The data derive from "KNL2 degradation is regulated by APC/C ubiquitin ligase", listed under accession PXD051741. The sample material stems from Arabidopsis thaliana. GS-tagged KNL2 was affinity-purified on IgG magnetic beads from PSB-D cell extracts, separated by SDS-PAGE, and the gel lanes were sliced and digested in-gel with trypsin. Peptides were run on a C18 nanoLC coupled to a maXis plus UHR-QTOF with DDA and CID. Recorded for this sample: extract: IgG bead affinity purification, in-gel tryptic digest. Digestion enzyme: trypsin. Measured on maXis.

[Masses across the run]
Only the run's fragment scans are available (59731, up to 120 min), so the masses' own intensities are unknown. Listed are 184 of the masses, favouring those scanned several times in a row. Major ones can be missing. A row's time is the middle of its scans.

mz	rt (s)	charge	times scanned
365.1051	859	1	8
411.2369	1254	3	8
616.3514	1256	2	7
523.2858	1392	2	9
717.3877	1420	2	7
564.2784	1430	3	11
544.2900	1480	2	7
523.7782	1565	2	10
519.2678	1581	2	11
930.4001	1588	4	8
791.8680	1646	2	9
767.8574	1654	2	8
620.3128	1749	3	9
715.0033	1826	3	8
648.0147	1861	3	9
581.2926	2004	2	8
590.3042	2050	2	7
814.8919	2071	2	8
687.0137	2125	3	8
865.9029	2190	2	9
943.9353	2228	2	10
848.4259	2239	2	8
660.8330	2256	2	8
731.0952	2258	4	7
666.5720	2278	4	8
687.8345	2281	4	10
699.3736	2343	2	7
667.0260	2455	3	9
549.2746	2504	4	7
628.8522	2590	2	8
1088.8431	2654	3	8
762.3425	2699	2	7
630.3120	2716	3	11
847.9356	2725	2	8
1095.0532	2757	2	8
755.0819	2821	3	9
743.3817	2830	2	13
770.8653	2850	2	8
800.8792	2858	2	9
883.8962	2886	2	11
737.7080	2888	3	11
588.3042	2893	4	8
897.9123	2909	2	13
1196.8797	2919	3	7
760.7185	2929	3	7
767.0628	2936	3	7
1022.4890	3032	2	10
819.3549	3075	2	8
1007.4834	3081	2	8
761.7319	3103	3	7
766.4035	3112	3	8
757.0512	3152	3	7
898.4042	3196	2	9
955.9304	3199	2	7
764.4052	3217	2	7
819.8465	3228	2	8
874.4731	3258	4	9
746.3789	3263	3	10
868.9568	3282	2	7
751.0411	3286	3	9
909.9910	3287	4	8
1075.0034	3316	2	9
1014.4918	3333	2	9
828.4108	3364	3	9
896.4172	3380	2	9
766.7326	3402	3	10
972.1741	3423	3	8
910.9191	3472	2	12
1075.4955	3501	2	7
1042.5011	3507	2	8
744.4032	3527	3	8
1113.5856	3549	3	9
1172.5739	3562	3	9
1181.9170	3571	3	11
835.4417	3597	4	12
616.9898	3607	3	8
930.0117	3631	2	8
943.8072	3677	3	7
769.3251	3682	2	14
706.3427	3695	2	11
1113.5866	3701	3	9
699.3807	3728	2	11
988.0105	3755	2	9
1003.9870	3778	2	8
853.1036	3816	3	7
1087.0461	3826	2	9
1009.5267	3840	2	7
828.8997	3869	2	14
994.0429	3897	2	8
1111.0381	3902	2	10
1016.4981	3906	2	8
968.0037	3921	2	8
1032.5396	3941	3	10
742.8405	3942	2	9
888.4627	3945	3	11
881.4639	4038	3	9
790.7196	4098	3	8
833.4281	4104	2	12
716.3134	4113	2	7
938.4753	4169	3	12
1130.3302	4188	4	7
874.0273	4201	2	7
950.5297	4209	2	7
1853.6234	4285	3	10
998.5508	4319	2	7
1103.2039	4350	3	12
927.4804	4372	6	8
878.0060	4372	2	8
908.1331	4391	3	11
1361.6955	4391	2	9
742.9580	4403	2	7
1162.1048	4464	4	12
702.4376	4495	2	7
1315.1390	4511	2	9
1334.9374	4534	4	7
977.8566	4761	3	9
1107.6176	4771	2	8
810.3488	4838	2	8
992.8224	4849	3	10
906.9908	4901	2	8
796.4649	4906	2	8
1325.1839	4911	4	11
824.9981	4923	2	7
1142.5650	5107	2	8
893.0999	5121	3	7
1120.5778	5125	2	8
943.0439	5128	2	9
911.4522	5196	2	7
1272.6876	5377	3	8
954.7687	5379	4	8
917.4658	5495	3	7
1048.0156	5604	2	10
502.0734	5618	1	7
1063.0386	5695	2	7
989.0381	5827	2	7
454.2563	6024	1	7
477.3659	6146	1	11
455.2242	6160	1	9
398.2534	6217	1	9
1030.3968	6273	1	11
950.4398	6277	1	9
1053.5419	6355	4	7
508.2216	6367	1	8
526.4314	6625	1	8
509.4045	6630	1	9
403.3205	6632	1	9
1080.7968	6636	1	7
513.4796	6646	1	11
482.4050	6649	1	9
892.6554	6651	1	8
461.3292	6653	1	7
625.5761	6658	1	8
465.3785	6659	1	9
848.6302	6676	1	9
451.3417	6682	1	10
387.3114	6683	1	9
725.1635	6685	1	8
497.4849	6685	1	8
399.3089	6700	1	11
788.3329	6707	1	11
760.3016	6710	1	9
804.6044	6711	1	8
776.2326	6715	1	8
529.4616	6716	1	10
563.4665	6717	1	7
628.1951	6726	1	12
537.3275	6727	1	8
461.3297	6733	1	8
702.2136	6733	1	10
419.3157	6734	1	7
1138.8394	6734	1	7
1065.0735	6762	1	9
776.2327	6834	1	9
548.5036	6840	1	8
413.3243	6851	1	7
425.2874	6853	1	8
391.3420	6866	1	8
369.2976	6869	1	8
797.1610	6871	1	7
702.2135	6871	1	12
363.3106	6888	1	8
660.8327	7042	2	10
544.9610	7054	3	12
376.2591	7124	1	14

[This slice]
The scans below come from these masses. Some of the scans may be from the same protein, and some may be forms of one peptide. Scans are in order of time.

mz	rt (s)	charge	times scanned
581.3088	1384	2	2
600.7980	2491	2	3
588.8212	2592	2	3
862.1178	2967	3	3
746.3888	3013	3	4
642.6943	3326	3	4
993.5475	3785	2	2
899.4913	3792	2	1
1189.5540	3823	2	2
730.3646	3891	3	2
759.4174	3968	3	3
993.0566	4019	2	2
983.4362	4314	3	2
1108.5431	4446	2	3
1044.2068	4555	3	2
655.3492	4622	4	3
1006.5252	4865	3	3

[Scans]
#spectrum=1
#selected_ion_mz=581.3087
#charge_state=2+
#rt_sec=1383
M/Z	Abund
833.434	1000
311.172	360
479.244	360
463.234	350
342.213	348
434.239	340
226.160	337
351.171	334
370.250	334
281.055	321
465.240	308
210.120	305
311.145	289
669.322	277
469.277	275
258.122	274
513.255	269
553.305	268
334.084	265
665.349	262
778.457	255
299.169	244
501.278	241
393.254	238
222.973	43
Identified fragments:
  479.244 y5
  665.349 y7 +SV
  833.434 y9 +PA
  311.172 b4-H2O
Hits: {"AGSLPASVSTSGK": 0.90}
Protein: AP-1 complex subunit gamma-2 (At1g60070, Q9ZUI6)

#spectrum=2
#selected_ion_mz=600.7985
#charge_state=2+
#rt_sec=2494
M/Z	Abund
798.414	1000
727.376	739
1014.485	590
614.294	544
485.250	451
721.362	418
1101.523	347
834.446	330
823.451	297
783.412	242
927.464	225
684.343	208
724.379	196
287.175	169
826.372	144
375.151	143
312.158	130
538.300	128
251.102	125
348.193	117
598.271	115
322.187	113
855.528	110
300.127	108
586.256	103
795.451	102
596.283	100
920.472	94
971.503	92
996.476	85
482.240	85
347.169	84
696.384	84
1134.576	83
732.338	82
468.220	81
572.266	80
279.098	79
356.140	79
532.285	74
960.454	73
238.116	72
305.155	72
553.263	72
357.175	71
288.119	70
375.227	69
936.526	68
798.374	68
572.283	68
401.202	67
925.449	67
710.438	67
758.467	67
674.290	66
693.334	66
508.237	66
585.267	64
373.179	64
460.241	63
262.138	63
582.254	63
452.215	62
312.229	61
Identified fragments:
  322.187 y2 +FR
  485.250 y3 +Y
  614.294 y4 +E
  727.376 y5 +L
  798.414 y6 +A
  927.464 y7 +E
  1014.485 y8 +S
  1101.523 y9 +S
  468.220 y3-NH3
  596.283 y4-H2O
  996.476 y8-H2O
  288.119 int. SEA
  375.151 int. SSEA
  401.202 int. SEAL
  553.263 int. LEYF
Hits: {"VSSEALEYFR": 0.99}
Protein: AP-1 complex subunit gamma-2 (At1g60070, Q9ZUI6)

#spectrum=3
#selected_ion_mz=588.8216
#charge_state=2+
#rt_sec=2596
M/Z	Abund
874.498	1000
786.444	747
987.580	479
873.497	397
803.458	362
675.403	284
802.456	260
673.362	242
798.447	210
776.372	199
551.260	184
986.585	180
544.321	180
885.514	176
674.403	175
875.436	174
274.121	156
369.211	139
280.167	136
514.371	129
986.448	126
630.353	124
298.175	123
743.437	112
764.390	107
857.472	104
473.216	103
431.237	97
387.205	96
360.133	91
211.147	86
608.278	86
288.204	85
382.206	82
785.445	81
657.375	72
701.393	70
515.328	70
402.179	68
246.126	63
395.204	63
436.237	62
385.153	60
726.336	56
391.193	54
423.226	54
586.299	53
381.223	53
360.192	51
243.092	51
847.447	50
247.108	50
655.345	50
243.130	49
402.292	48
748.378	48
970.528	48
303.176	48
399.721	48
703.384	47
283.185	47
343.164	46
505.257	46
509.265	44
Identified fragments:
  303.176 y2 +QR
  431.237 y3 +Q
  544.321 y4 +L
  673.362 y5 +E
  786.444 y6 +L
  885.514 y7 +V
  391.193 b4
  655.345 y5-H2O
  274.121 b3-H2O
Hits: {"GSFVLELQQR": 0.99}
Protein: AP-1 complex subunit gamma-2 (At1g60070, Q9ZUI6)

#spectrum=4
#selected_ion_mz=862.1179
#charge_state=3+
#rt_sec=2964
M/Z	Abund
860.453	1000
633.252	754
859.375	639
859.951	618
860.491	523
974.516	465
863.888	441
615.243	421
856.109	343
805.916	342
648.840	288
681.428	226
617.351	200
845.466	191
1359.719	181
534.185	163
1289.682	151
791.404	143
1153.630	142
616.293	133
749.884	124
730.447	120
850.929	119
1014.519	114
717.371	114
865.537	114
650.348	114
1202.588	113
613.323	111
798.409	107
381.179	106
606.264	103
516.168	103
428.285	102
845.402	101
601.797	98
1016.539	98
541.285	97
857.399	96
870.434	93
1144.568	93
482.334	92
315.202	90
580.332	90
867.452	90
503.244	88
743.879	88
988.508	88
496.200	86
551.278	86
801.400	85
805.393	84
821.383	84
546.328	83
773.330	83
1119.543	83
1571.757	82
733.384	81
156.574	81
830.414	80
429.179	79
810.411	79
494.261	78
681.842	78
Identified fragments:
  617.351 y5
  730.447 y6 +L
  845.466 y7 +D
  974.516 y8 +E
  1359.719 y12
  613.323 b10^2
  648.840 b11^2 +A
  805.916 b14^2 +SNI
  870.434 b15^2 +E
  856.109 parent-H2O^3
Hits: {"KYELHQVAQQASNIEDLTEVIR": 0.90}
Protein: Anaphase-promoting complex subunit 4 (APC4, O65418)

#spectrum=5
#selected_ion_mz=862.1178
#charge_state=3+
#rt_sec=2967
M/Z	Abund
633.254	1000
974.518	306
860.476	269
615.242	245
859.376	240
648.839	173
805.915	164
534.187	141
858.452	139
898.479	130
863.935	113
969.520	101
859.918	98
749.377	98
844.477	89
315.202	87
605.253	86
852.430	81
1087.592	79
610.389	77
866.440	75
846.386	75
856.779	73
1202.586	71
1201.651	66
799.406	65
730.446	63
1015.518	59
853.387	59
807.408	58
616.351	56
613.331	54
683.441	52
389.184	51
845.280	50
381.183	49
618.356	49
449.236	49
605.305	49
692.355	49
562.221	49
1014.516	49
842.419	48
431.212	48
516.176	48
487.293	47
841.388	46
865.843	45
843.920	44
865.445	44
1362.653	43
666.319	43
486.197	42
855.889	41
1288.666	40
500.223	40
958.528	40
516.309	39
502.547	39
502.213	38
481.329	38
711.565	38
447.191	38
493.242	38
Same precursor as scan 4 and at about the same time. Recurring here: scan 4's b10^2, b11^2, b14^2, y6 and y8.
Identified fragments:
  516.309 y4
  730.446 y6 +LT
  974.518 y8 +ED
  1087.592 y9 +I
  1201.651 y10 +N
  1288.666 y11 +S
  843.920 y15^2
  799.406 b6
  898.479 b7 +V
  969.520 b8 +A
  613.331 b10^2 +QQ
  648.839 b11^2 +A
  692.355 b12^2 +S
  749.377 b13^2 +N
  805.915 b14^2 +I
Hits: {"KYELHQVAQQASNIEDLTEVIR": 0.90}
Protein: Anaphase-promoting complex subunit 4 (APC4, O65418)

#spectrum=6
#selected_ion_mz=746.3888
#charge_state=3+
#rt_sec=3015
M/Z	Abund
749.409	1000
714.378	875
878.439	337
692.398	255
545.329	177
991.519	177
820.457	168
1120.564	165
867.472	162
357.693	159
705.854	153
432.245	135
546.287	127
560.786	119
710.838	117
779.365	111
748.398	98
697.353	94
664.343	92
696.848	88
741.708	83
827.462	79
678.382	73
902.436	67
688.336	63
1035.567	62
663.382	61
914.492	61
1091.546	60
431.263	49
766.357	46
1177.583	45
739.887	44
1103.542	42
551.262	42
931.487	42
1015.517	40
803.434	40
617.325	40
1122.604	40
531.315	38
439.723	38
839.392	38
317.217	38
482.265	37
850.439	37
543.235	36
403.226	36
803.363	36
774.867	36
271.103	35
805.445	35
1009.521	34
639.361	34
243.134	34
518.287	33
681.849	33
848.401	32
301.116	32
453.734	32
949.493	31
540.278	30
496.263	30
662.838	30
Identified fragments:
  431.263 y4
  546.287 y5 +N(+0.98)
  617.325 y6 +A
  714.378 y7 +P
  357.693 y7^2
  827.462 y8 +L
  914.492 y9 +S
  639.361 b5
  867.472 b7 +LD
  1035.567 b9 +PA
  518.287 b9^2
  1122.604 b10 +S
  705.854 b13^2 +SNS
  697.353 y7-NH3
  850.439 b7-NH3
  696.848 b13-H2O^2
Hits: {"FLQLHLDPASSNSLPAN(+0.98)GNIK": 0.85, "FLQLHLDPASSNSLPANGN(+0.98)IK": 0.10}
The fragments leave the site open.
Protein: AP-1 complex subunit gamma-2 (At1g60070, Q9ZUI6)

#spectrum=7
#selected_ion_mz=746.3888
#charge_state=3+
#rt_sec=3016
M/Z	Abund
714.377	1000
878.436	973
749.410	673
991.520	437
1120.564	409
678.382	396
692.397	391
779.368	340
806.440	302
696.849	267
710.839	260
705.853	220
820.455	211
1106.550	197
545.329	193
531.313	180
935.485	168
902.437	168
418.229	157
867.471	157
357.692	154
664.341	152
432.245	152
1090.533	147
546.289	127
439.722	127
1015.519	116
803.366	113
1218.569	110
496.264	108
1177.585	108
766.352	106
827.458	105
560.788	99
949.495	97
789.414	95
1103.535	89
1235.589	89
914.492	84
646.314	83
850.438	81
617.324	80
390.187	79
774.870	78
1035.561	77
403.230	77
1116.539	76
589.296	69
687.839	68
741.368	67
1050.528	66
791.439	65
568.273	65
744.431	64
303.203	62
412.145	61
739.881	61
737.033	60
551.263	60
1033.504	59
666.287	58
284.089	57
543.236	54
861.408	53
The same precursor as scan 6 and at about the same time. A modification may sit on another residue here, which would move the fragments between the two sites. Shared peaks include that scan's b9, b13^2, y5, y6, y7, y7^2, y8 and y9.
Identified fragments:
  432.245 y4
  546.289 y5 +N
  617.324 y6 +A
  714.377 y7 +P
  357.692 y7^2
  827.458 y8 +L
  914.492 y9 +S
  867.471 b7
  1035.561 b9 +PA
  705.853 b13^2
  850.438 b7-NH3
  696.849 b13-H2O^2
  568.273 int. PANGN(+0.98)I
Hits: {"FLQLHLDPASSNSLPANGN(+0.98)IK": 0.65, "FLQLHLDPASSNSLPAN(+0.98)GNIK": 0.20, "another sequence or form": 0.15}
The fragments leave the site open.
Protein: AP-1 complex subunit gamma-2 (At1g60070, Q9ZUI6)

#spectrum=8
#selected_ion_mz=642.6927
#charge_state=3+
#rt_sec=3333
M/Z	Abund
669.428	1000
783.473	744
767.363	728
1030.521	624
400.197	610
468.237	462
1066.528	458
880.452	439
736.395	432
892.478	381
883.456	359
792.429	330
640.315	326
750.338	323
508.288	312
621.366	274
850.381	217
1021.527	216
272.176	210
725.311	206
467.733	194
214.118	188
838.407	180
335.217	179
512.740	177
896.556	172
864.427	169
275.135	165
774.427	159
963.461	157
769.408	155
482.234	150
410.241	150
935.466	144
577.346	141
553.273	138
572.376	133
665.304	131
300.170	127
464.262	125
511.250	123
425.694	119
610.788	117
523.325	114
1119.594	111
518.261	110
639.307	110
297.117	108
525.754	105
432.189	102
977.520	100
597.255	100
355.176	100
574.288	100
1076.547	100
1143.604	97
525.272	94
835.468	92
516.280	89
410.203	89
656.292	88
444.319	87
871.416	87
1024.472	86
Identified fragments:
  444.319 y4
  572.376 y6 +GA
  669.428 y7 +P
  335.217 y7^2
  783.473 y8 +N
  896.556 y9 +I
  769.408 b7
  883.456 b8 +N
  1030.521 b9 +F
  1143.604 b10 +I
  792.429 y15-H2O^2
  410.241 int. PGAAL
  523.325 int. PGAALL
  656.292 int. PDLSEN
Hits: {"KVPDLSENFINPGAALLK": 0.90}
Protein: AP-1 complex subunit gamma-2 (At1g60070, Q9ZUI6)

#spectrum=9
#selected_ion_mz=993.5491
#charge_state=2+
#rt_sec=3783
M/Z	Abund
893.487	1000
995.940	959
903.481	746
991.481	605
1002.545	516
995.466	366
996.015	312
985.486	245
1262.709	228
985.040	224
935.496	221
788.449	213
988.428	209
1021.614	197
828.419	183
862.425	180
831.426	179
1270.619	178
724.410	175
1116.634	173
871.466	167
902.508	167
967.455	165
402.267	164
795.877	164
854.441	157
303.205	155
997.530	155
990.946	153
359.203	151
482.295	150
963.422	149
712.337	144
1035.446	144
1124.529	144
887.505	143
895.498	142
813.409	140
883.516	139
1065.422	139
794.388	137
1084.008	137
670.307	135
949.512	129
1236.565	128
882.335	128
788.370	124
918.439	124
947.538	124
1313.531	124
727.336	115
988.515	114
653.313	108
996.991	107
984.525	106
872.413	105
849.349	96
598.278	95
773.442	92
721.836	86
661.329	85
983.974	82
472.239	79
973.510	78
Identified fragments:
  303.205 y3 +GVK
  402.267 y4 +V
  788.449 y8
  903.481 y9 +N(+0.98)
  1002.545 y10 +V
  1262.709 y12 +FL
  893.487 y17^2
  482.295 b5
  724.410 b7 +NQ
  871.466 b8 +F
  854.441 b8-NH3
  984.525 parent-H2O^2
  985.040 parent-NH3^2
Hits: {"ISPALNQFLVN(+0.98)SLGEVGVK": 0.99}
Protein: Anaphase-promoting complex subunit 4 (APC4, O65418)

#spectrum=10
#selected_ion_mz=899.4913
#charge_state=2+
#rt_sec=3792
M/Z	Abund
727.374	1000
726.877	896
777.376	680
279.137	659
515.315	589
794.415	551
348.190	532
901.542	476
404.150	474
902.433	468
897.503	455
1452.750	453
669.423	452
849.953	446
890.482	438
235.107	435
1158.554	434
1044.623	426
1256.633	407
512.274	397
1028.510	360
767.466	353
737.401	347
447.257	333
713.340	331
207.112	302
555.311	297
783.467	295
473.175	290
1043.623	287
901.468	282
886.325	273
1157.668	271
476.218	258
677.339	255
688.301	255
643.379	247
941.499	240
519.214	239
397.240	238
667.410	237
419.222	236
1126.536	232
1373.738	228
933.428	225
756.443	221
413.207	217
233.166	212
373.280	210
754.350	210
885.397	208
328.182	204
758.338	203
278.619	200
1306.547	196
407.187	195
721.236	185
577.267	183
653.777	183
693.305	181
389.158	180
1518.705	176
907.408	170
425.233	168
Relative to scan 8, the neutral mass is about 128.09 Da lighter. Shared peaks include scan 8's y7 and y8. Shifted by that mass: that scan's b9 to 902.433 (b8 here).
Identified fragments:
  373.280 y3 +LLK
  669.423 y7
  783.467 y8 +N
  1043.623 y10 +FI
  1157.668 y11 +N
  1373.738 y13 +SE
  849.953 y16^2 +PDL
  425.233 b4
  512.274 b5 +S
  902.433 b8 +ENF
  885.397 b8-NH3
  397.240 a4
  890.482 parent-H2O^2
Hits: {"VPDLSENFINPGAALLK": 0.99}
Protein: AP-1 complex subunit gamma-2 (At1g60070, Q9ZUI6)
Looks chimeric with: AYLPVVESFGFSSQLR (2+, m/z 900.47): b2 235.107, b3 348.190, b6 643.379, y7 794.415, y9 1028.510, y13 1452.750

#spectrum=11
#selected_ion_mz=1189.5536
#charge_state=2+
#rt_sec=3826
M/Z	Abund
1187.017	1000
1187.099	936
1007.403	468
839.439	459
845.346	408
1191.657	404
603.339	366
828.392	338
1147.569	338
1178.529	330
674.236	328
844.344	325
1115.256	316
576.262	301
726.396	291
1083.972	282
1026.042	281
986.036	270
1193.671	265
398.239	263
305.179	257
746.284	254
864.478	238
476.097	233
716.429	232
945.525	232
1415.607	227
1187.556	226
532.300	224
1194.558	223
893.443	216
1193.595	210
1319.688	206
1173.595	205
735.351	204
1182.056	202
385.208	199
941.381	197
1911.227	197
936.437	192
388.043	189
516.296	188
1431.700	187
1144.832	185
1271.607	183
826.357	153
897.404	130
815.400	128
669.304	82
Identified fragments:
  305.179 y3 +ASK
  532.300 y5 +QV
  603.339 y6 +A
  716.429 y7 +L
  398.239 b4
  897.404 b10-NH3
Hits: {"VLGQGDADASDC(+57.02)MNDILAQVASK": 0.60, "another sequence or form": 0.40}
Protein: AP-1 complex subunit gamma-2 (At1g60070, Q9ZUI6), if the peptide is right

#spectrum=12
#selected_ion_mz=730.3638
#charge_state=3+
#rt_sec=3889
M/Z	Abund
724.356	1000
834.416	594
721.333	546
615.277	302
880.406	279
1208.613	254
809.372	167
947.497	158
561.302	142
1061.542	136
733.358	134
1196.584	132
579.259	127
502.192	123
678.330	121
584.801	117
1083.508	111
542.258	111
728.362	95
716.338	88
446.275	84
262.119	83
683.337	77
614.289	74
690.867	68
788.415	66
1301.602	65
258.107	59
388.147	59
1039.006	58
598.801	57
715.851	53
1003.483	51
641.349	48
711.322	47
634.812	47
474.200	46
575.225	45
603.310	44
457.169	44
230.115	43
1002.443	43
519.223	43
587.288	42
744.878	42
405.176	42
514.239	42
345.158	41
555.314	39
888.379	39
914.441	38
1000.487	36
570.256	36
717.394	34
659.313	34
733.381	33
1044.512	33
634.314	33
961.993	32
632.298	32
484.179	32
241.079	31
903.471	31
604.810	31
Identified fragments:
  579.259 y5
  678.330 y6 +V
  809.372 y7 +M
  880.406 y8 +A
  788.415 y14^2
  614.289 b5
  1083.508 b9
  542.258 b9^2
  1196.584 b10 +L
  598.801 b10^2
  690.867 b12^2 +LA
  724.356 parent-H2O^3
Hits: {"IAEWNPEKDLLAMVTEDSK": 0.90}
Protein: Anaphase-promoting complex subunit 4 (APC4, O65418)

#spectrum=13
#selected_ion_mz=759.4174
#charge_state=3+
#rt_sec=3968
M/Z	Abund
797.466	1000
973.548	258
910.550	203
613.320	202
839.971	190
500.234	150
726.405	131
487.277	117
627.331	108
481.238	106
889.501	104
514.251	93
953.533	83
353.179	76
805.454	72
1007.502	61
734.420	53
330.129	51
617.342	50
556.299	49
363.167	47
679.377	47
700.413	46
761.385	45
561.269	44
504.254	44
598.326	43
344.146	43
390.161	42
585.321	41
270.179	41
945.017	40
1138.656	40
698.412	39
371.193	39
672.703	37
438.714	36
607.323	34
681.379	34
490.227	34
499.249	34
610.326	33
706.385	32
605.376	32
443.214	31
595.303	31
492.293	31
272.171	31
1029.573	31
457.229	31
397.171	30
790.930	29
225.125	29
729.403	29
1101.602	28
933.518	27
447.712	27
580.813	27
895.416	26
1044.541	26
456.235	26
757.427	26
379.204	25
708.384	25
Identified fragments:
  379.204 y3 +GFR
  492.293 y4 +I
  605.376 y5 +I
  734.420 y6 +E
  805.454 y7 +A
  973.548 y9 +PA
  487.277 y9^2
  1101.602 y10 +Q
  839.971 y15^2
  889.501 y16^2 +V
  953.533 y17^2 +Q
  371.193 b3 +ELQ
  499.249 b4 +Q
  598.326 b5 +V
  945.017 y17-NH3^2
  225.125 b2-H2O
  353.179 b3-H2O
  481.238 b4-H2O
  679.377 b6-H2O
  1044.541 b9-H2O
Hits: {"ELQQVVLDHLQPAAEIIGFR": 0.99}
Protein: Anaphase-promoting complex subunit 4 (APC4, O65418)

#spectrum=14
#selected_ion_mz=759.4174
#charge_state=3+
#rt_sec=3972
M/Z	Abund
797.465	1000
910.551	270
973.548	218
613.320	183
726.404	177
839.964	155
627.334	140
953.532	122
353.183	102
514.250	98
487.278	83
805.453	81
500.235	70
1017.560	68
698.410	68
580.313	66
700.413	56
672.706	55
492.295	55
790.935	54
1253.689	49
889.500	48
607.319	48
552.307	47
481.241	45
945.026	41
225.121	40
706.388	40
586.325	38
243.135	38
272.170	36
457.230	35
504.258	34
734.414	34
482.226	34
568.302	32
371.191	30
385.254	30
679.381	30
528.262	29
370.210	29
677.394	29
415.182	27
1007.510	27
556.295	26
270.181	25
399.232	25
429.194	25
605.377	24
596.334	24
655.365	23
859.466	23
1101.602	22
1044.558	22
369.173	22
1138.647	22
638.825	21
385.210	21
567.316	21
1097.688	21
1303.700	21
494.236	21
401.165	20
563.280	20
The same precursor as scan 13 and at about the same time. Recurring here: scan 13's y6, y7, y9, y9^2, y10, y15^2, y16^2 and y17^2.
Identified fragments:
  492.295 y4
  605.377 y5 +I
  734.414 y6 +E
  805.453 y7 +A
  973.548 y9 +PA
  487.278 y9^2
  1101.602 y10 +Q
  839.964 y15^2
  889.500 y16^2 +V
  953.532 y17^2 +Q
  1017.560 y18^2 +Q
  243.135 b2 +EL
  371.191 b3 +Q
  1303.700 b11
  859.466 y8-NH3
  945.026 y17-NH3^2
  225.121 b2-H2O
  353.183 b3-H2O
  481.241 b4-H2O
  482.226 b4-NH3
  580.313 b5-H2O
  679.381 b6-H2O
  1044.558 b9-H2O
  370.210 int. LQQ
  385.210 int. AAEI
  494.236 int. DHLQ
Hits: {"ELQQVVLDHLQPAAEIIGFR": 0.99}
Protein: Anaphase-promoting complex subunit 4 (APC4, O65418)

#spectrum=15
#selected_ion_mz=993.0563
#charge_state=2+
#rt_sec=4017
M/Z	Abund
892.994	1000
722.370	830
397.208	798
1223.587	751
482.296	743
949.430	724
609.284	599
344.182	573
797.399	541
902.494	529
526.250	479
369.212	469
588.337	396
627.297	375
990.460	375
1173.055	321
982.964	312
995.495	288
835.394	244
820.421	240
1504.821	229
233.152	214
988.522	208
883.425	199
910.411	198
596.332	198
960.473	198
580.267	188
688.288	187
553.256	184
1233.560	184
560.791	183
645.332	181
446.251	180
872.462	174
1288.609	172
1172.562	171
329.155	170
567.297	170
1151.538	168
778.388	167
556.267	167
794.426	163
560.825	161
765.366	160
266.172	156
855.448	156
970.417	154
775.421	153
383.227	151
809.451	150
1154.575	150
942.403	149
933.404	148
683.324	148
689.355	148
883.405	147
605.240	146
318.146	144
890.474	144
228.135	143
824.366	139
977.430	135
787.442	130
Relative to scan 9, the neutral mass is about 0.99 Da lighter. The peaks in common include that scan's b5. Moved by the same mass, divided by the ion's charge: scan 9's y9 to 902.494, y17^2 to 892.994.
Identified fragments:
  588.337 y6
  902.494 y9 +NSL
  892.994 y17^2
  369.212 b4
  482.296 b5 +L
  596.332 b6 +N
Hits: {"ISPALNQFLVNSLGEVGVK": 0.90}
Protein: Anaphase-promoting complex subunit 4 (APC4, O65418)

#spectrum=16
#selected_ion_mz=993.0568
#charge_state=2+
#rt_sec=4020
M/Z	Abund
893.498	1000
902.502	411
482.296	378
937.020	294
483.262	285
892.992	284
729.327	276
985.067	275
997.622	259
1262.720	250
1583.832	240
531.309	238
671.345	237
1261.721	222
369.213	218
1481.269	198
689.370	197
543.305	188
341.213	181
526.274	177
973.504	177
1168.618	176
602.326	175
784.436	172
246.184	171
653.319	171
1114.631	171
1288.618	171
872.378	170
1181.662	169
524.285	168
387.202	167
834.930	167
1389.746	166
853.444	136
The same precursor as scan 15 and at about the same time. The peaks in common include scan 15's b4, b5, y9 and y17^2.
Identified fragments:
  246.184 y2 +VK
  531.309 y5 +EVG
  902.502 y9
  1114.631 y11 +LV
  1261.721 y12 +F
  1389.746 y13 +Q
  892.992 y17^2
  369.213 b4
  482.296 b5 +L
  1583.832 b15
  853.444 b8-H2O
  671.345 int. PALNQF
  1262.720 y12 isotope
Hits: {"ISPALNQFLVNSLGEVGVK": 0.99}
Protein: Anaphase-promoting complex subunit 4 (APC4, O65418)

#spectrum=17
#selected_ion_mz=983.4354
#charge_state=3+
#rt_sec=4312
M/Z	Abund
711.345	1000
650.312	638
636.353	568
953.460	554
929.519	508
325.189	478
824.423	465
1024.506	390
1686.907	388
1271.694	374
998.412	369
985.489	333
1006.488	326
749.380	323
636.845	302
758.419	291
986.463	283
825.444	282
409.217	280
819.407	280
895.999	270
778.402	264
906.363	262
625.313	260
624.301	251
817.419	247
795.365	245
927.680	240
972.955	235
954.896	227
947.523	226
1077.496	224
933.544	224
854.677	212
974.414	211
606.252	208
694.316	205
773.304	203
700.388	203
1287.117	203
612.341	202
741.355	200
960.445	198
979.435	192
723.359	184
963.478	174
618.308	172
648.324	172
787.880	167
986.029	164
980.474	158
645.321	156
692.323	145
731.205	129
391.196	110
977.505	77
Identified fragments:
  409.217 y3 +SFR
  624.301 y5 +NT
  711.345 y6 +S
  824.423 y7 +L
  953.460 y8 +E
  1024.506 y9 +A
  741.355 b8
  694.316 y6-NH3
  1006.488 y9-H2O
  723.359 b8-H2O
Hits: {"MPGLVAGDSSFMDDGEDSLAELSNTSFR": 0.90}
Protein: Anaphase-promoting complex subunit 4 (APC4, O65418)

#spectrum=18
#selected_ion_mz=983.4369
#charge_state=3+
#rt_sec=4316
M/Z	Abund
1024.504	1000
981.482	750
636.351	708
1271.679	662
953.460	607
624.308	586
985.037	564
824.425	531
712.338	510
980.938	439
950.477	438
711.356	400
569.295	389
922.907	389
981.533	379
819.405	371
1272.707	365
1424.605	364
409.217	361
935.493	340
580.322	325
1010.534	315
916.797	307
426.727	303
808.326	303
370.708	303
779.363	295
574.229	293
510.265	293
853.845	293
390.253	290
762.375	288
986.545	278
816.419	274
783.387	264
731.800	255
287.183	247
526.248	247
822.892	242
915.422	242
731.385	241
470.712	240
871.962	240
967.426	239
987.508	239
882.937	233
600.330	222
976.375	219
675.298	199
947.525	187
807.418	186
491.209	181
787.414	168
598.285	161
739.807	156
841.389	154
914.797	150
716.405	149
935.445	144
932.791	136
Same precursor as scan 17 and at about the same time. Shared peaks include that scan's y3, y5, y7, y8 and y9.
Identified fragments:
  409.217 y3 +SFR
  510.265 y4 +T
  624.308 y5 +N
  824.425 y7 +LS
  953.460 y8 +E
  1024.504 y9 +A
  569.295 y10^2 +L
  915.422 b10
  935.445 y8-H2O
Hits: {"MPGLVAGDSSFMDDGEDSLAELSNTSFR": 0.90}
Protein: Anaphase-promoting complex subunit 4 (APC4, O65418)

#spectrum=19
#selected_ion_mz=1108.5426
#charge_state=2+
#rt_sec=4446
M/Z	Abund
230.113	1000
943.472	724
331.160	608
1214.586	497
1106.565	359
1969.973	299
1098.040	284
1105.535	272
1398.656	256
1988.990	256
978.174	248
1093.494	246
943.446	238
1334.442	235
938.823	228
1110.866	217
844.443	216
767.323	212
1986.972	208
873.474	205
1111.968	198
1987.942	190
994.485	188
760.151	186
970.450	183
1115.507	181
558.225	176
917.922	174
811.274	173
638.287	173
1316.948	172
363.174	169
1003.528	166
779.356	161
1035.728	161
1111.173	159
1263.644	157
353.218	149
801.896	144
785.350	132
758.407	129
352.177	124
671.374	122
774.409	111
Identified fragments:
  230.113 y2 +PN
  331.160 y3 +T
  671.374 y6 +INL
  1003.528 y9 +ANF
  785.350 b7
  1398.656 b13
  1986.972 b18
  767.323 b7-H2O
  1969.973 b18-NH3
Hits: {"QSENPQTTDIVANFINLTPN": 0.85, "another sequence or form": 0.15}
Protein: AP-1 complex subunit gamma-2 (At1g60070, Q9ZUI6)

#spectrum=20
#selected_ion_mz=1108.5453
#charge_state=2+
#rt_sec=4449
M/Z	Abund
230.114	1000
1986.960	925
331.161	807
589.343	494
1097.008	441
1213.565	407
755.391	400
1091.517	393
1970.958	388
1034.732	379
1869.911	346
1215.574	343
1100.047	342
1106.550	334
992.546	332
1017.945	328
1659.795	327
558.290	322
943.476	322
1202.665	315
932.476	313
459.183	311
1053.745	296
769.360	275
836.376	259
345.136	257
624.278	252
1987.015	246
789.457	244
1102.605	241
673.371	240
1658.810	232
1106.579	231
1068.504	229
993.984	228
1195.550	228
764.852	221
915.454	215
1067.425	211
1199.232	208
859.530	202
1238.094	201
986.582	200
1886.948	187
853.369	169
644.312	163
The same precursor as scan 19 and at about the same time. Shared peaks include scan 19's b18, y2 and y3.
Identified fragments:
  230.114 y2 +PN
  331.161 y3 +T
  558.290 y5 +NL
  932.476 y8 +NFI
  1102.605 y10 +VA
  345.136 b3 +QSE
  459.183 b4 +N
  1213.565 b11
  1658.810 b15
  1986.960 b18 +NLT
  915.454 y8-NH3
  1195.550 b11-H2O
  1100.047 parent-NH3^2
Hits: {"QSENPQTTDIVANFINLTPN": 0.90}
Protein: AP-1 complex subunit gamma-2 (At1g60070, Q9ZUI6)

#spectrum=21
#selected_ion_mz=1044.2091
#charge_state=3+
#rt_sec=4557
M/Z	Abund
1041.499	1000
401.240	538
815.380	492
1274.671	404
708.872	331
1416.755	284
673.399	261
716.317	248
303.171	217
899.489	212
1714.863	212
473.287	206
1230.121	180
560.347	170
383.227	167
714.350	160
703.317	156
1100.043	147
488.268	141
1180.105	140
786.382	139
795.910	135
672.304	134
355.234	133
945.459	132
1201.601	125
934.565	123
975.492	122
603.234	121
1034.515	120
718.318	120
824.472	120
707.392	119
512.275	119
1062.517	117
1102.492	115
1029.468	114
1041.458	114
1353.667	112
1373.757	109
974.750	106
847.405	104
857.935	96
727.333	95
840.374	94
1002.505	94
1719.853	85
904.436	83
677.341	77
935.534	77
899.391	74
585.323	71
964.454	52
Identified fragments:
  473.287 y5
  673.399 y7 +SL
  1416.755 y13
  708.872 y13^2
  795.910 y15^2 +SS
  1719.853 y16 +E
  1002.505 y19^2 +NGL
  1714.863 b16
  857.935 b16^2
Hits: {"FHSLSTLIIDNGLESSPQEEFLSLLGGAR": 0.90}
Protein: Anaphase-promoting complex subunit 4 (APC4, O65418)

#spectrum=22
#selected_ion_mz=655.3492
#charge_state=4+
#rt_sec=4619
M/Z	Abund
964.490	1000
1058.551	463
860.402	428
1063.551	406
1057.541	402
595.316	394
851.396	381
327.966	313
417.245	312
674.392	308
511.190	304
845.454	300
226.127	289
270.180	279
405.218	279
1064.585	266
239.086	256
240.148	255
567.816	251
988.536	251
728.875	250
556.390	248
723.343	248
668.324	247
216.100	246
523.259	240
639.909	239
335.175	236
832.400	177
Identified fragments:
  595.316 y5
  845.454 y7 +LH
  1057.541 y9 +PD
  728.875 y13^2
  851.396 b7
  964.490 b8 +I
  1063.551 b9 +V
  1058.551 y9 isotope
Hits: {"EDVWHALIVVITNAPDLHGYTVR": 0.90}
Protein: AP-1 complex subunit gamma-2 (At1g60070, Q9ZUI6)

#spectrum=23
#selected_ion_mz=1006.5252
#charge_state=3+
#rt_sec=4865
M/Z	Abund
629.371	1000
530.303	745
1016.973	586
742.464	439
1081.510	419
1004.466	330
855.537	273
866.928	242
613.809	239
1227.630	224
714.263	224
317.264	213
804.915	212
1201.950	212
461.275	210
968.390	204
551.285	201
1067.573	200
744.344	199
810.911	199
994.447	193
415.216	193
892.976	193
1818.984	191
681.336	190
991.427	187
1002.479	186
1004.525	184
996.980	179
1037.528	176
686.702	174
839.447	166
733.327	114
Identified fragments:
  530.303 y4
  629.371 y5 +V
  855.537 y7 +LL
  892.976 y16^2
Hits: {"YQGIGLDEMLLNEATENTGLLLVQVQR": 0.60, "another sequence or form": 0.40}
Protein: Anaphase-promoting complex subunit 4 (APC4, O65418), if the peptide is right

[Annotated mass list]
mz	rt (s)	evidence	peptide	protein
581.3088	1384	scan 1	AGSLPASVSTSGK	At1g60070
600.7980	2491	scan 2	VSSEALEYFR	At1g60070
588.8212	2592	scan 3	GSFVLELQQR	At1g60070
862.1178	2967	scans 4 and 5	KYELHQVAQQASNIEDLTEVIR	APC4
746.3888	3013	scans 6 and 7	FLQLHLDPASSNSLPAN(+0.98)GNIK (site uncertain)	At1g60070
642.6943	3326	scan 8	KVPDLSENFINPGAALLK	At1g60070
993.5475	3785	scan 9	ISPALNQFLVN(+0.98)SLGEVGVK	APC4
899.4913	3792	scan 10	VPDLSENFINPGAALLK	At1g60070
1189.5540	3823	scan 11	VLGQGDADASDC(+57.02)MNDILAQVASK (uncertain)	At1g60070, if the peptide is right
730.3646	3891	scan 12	IAEWNPEKDLLAMVTEDSK	APC4
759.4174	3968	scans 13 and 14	ELQQVVLDHLQPAAEIIGFR	APC4
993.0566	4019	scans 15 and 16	ISPALNQFLVNSLGEVGVK	APC4
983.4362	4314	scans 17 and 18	MPGLVAGDSSFMDDGEDSLAELSNTSFR	APC4
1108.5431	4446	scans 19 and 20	QSENPQTTDIVANFINLTPN	At1g60070
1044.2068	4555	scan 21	FHSLSTLIIDNGLESSPQEEFLSLLGGAR	APC4
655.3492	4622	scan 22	EDVWHALIVVITNAPDLHGYTVR	At1g60070
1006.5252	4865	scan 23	YQGIGLDEMLLNEATENTGLLLVQVQR (uncertain)	APC4, if the peptide is right

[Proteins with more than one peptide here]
- Scans 1, 2, 3, 6, 7, 8, 10, 19, 20 and 22: 8 peptides of AP-1 complex subunit gamma-2 (At1g60070, Q9ZUI6). These scans cover residues 170-187, 207-216, 439-461, 559-568, 603-615, 766-785 and 799-819 of its 862 residues. Scan 11 may belong here too.
- Scans 4, 5, 9, 12, 13, 14, 15, 16, 17, 18 and 21: 6 peptides of Anaphase-promoting complex subunit 4 (APC4, O65418). These scans cover residues 29-47, 148-175, 281-302, 323-370 and 382-401 of its 777 residues. Scan 23 may belong here too.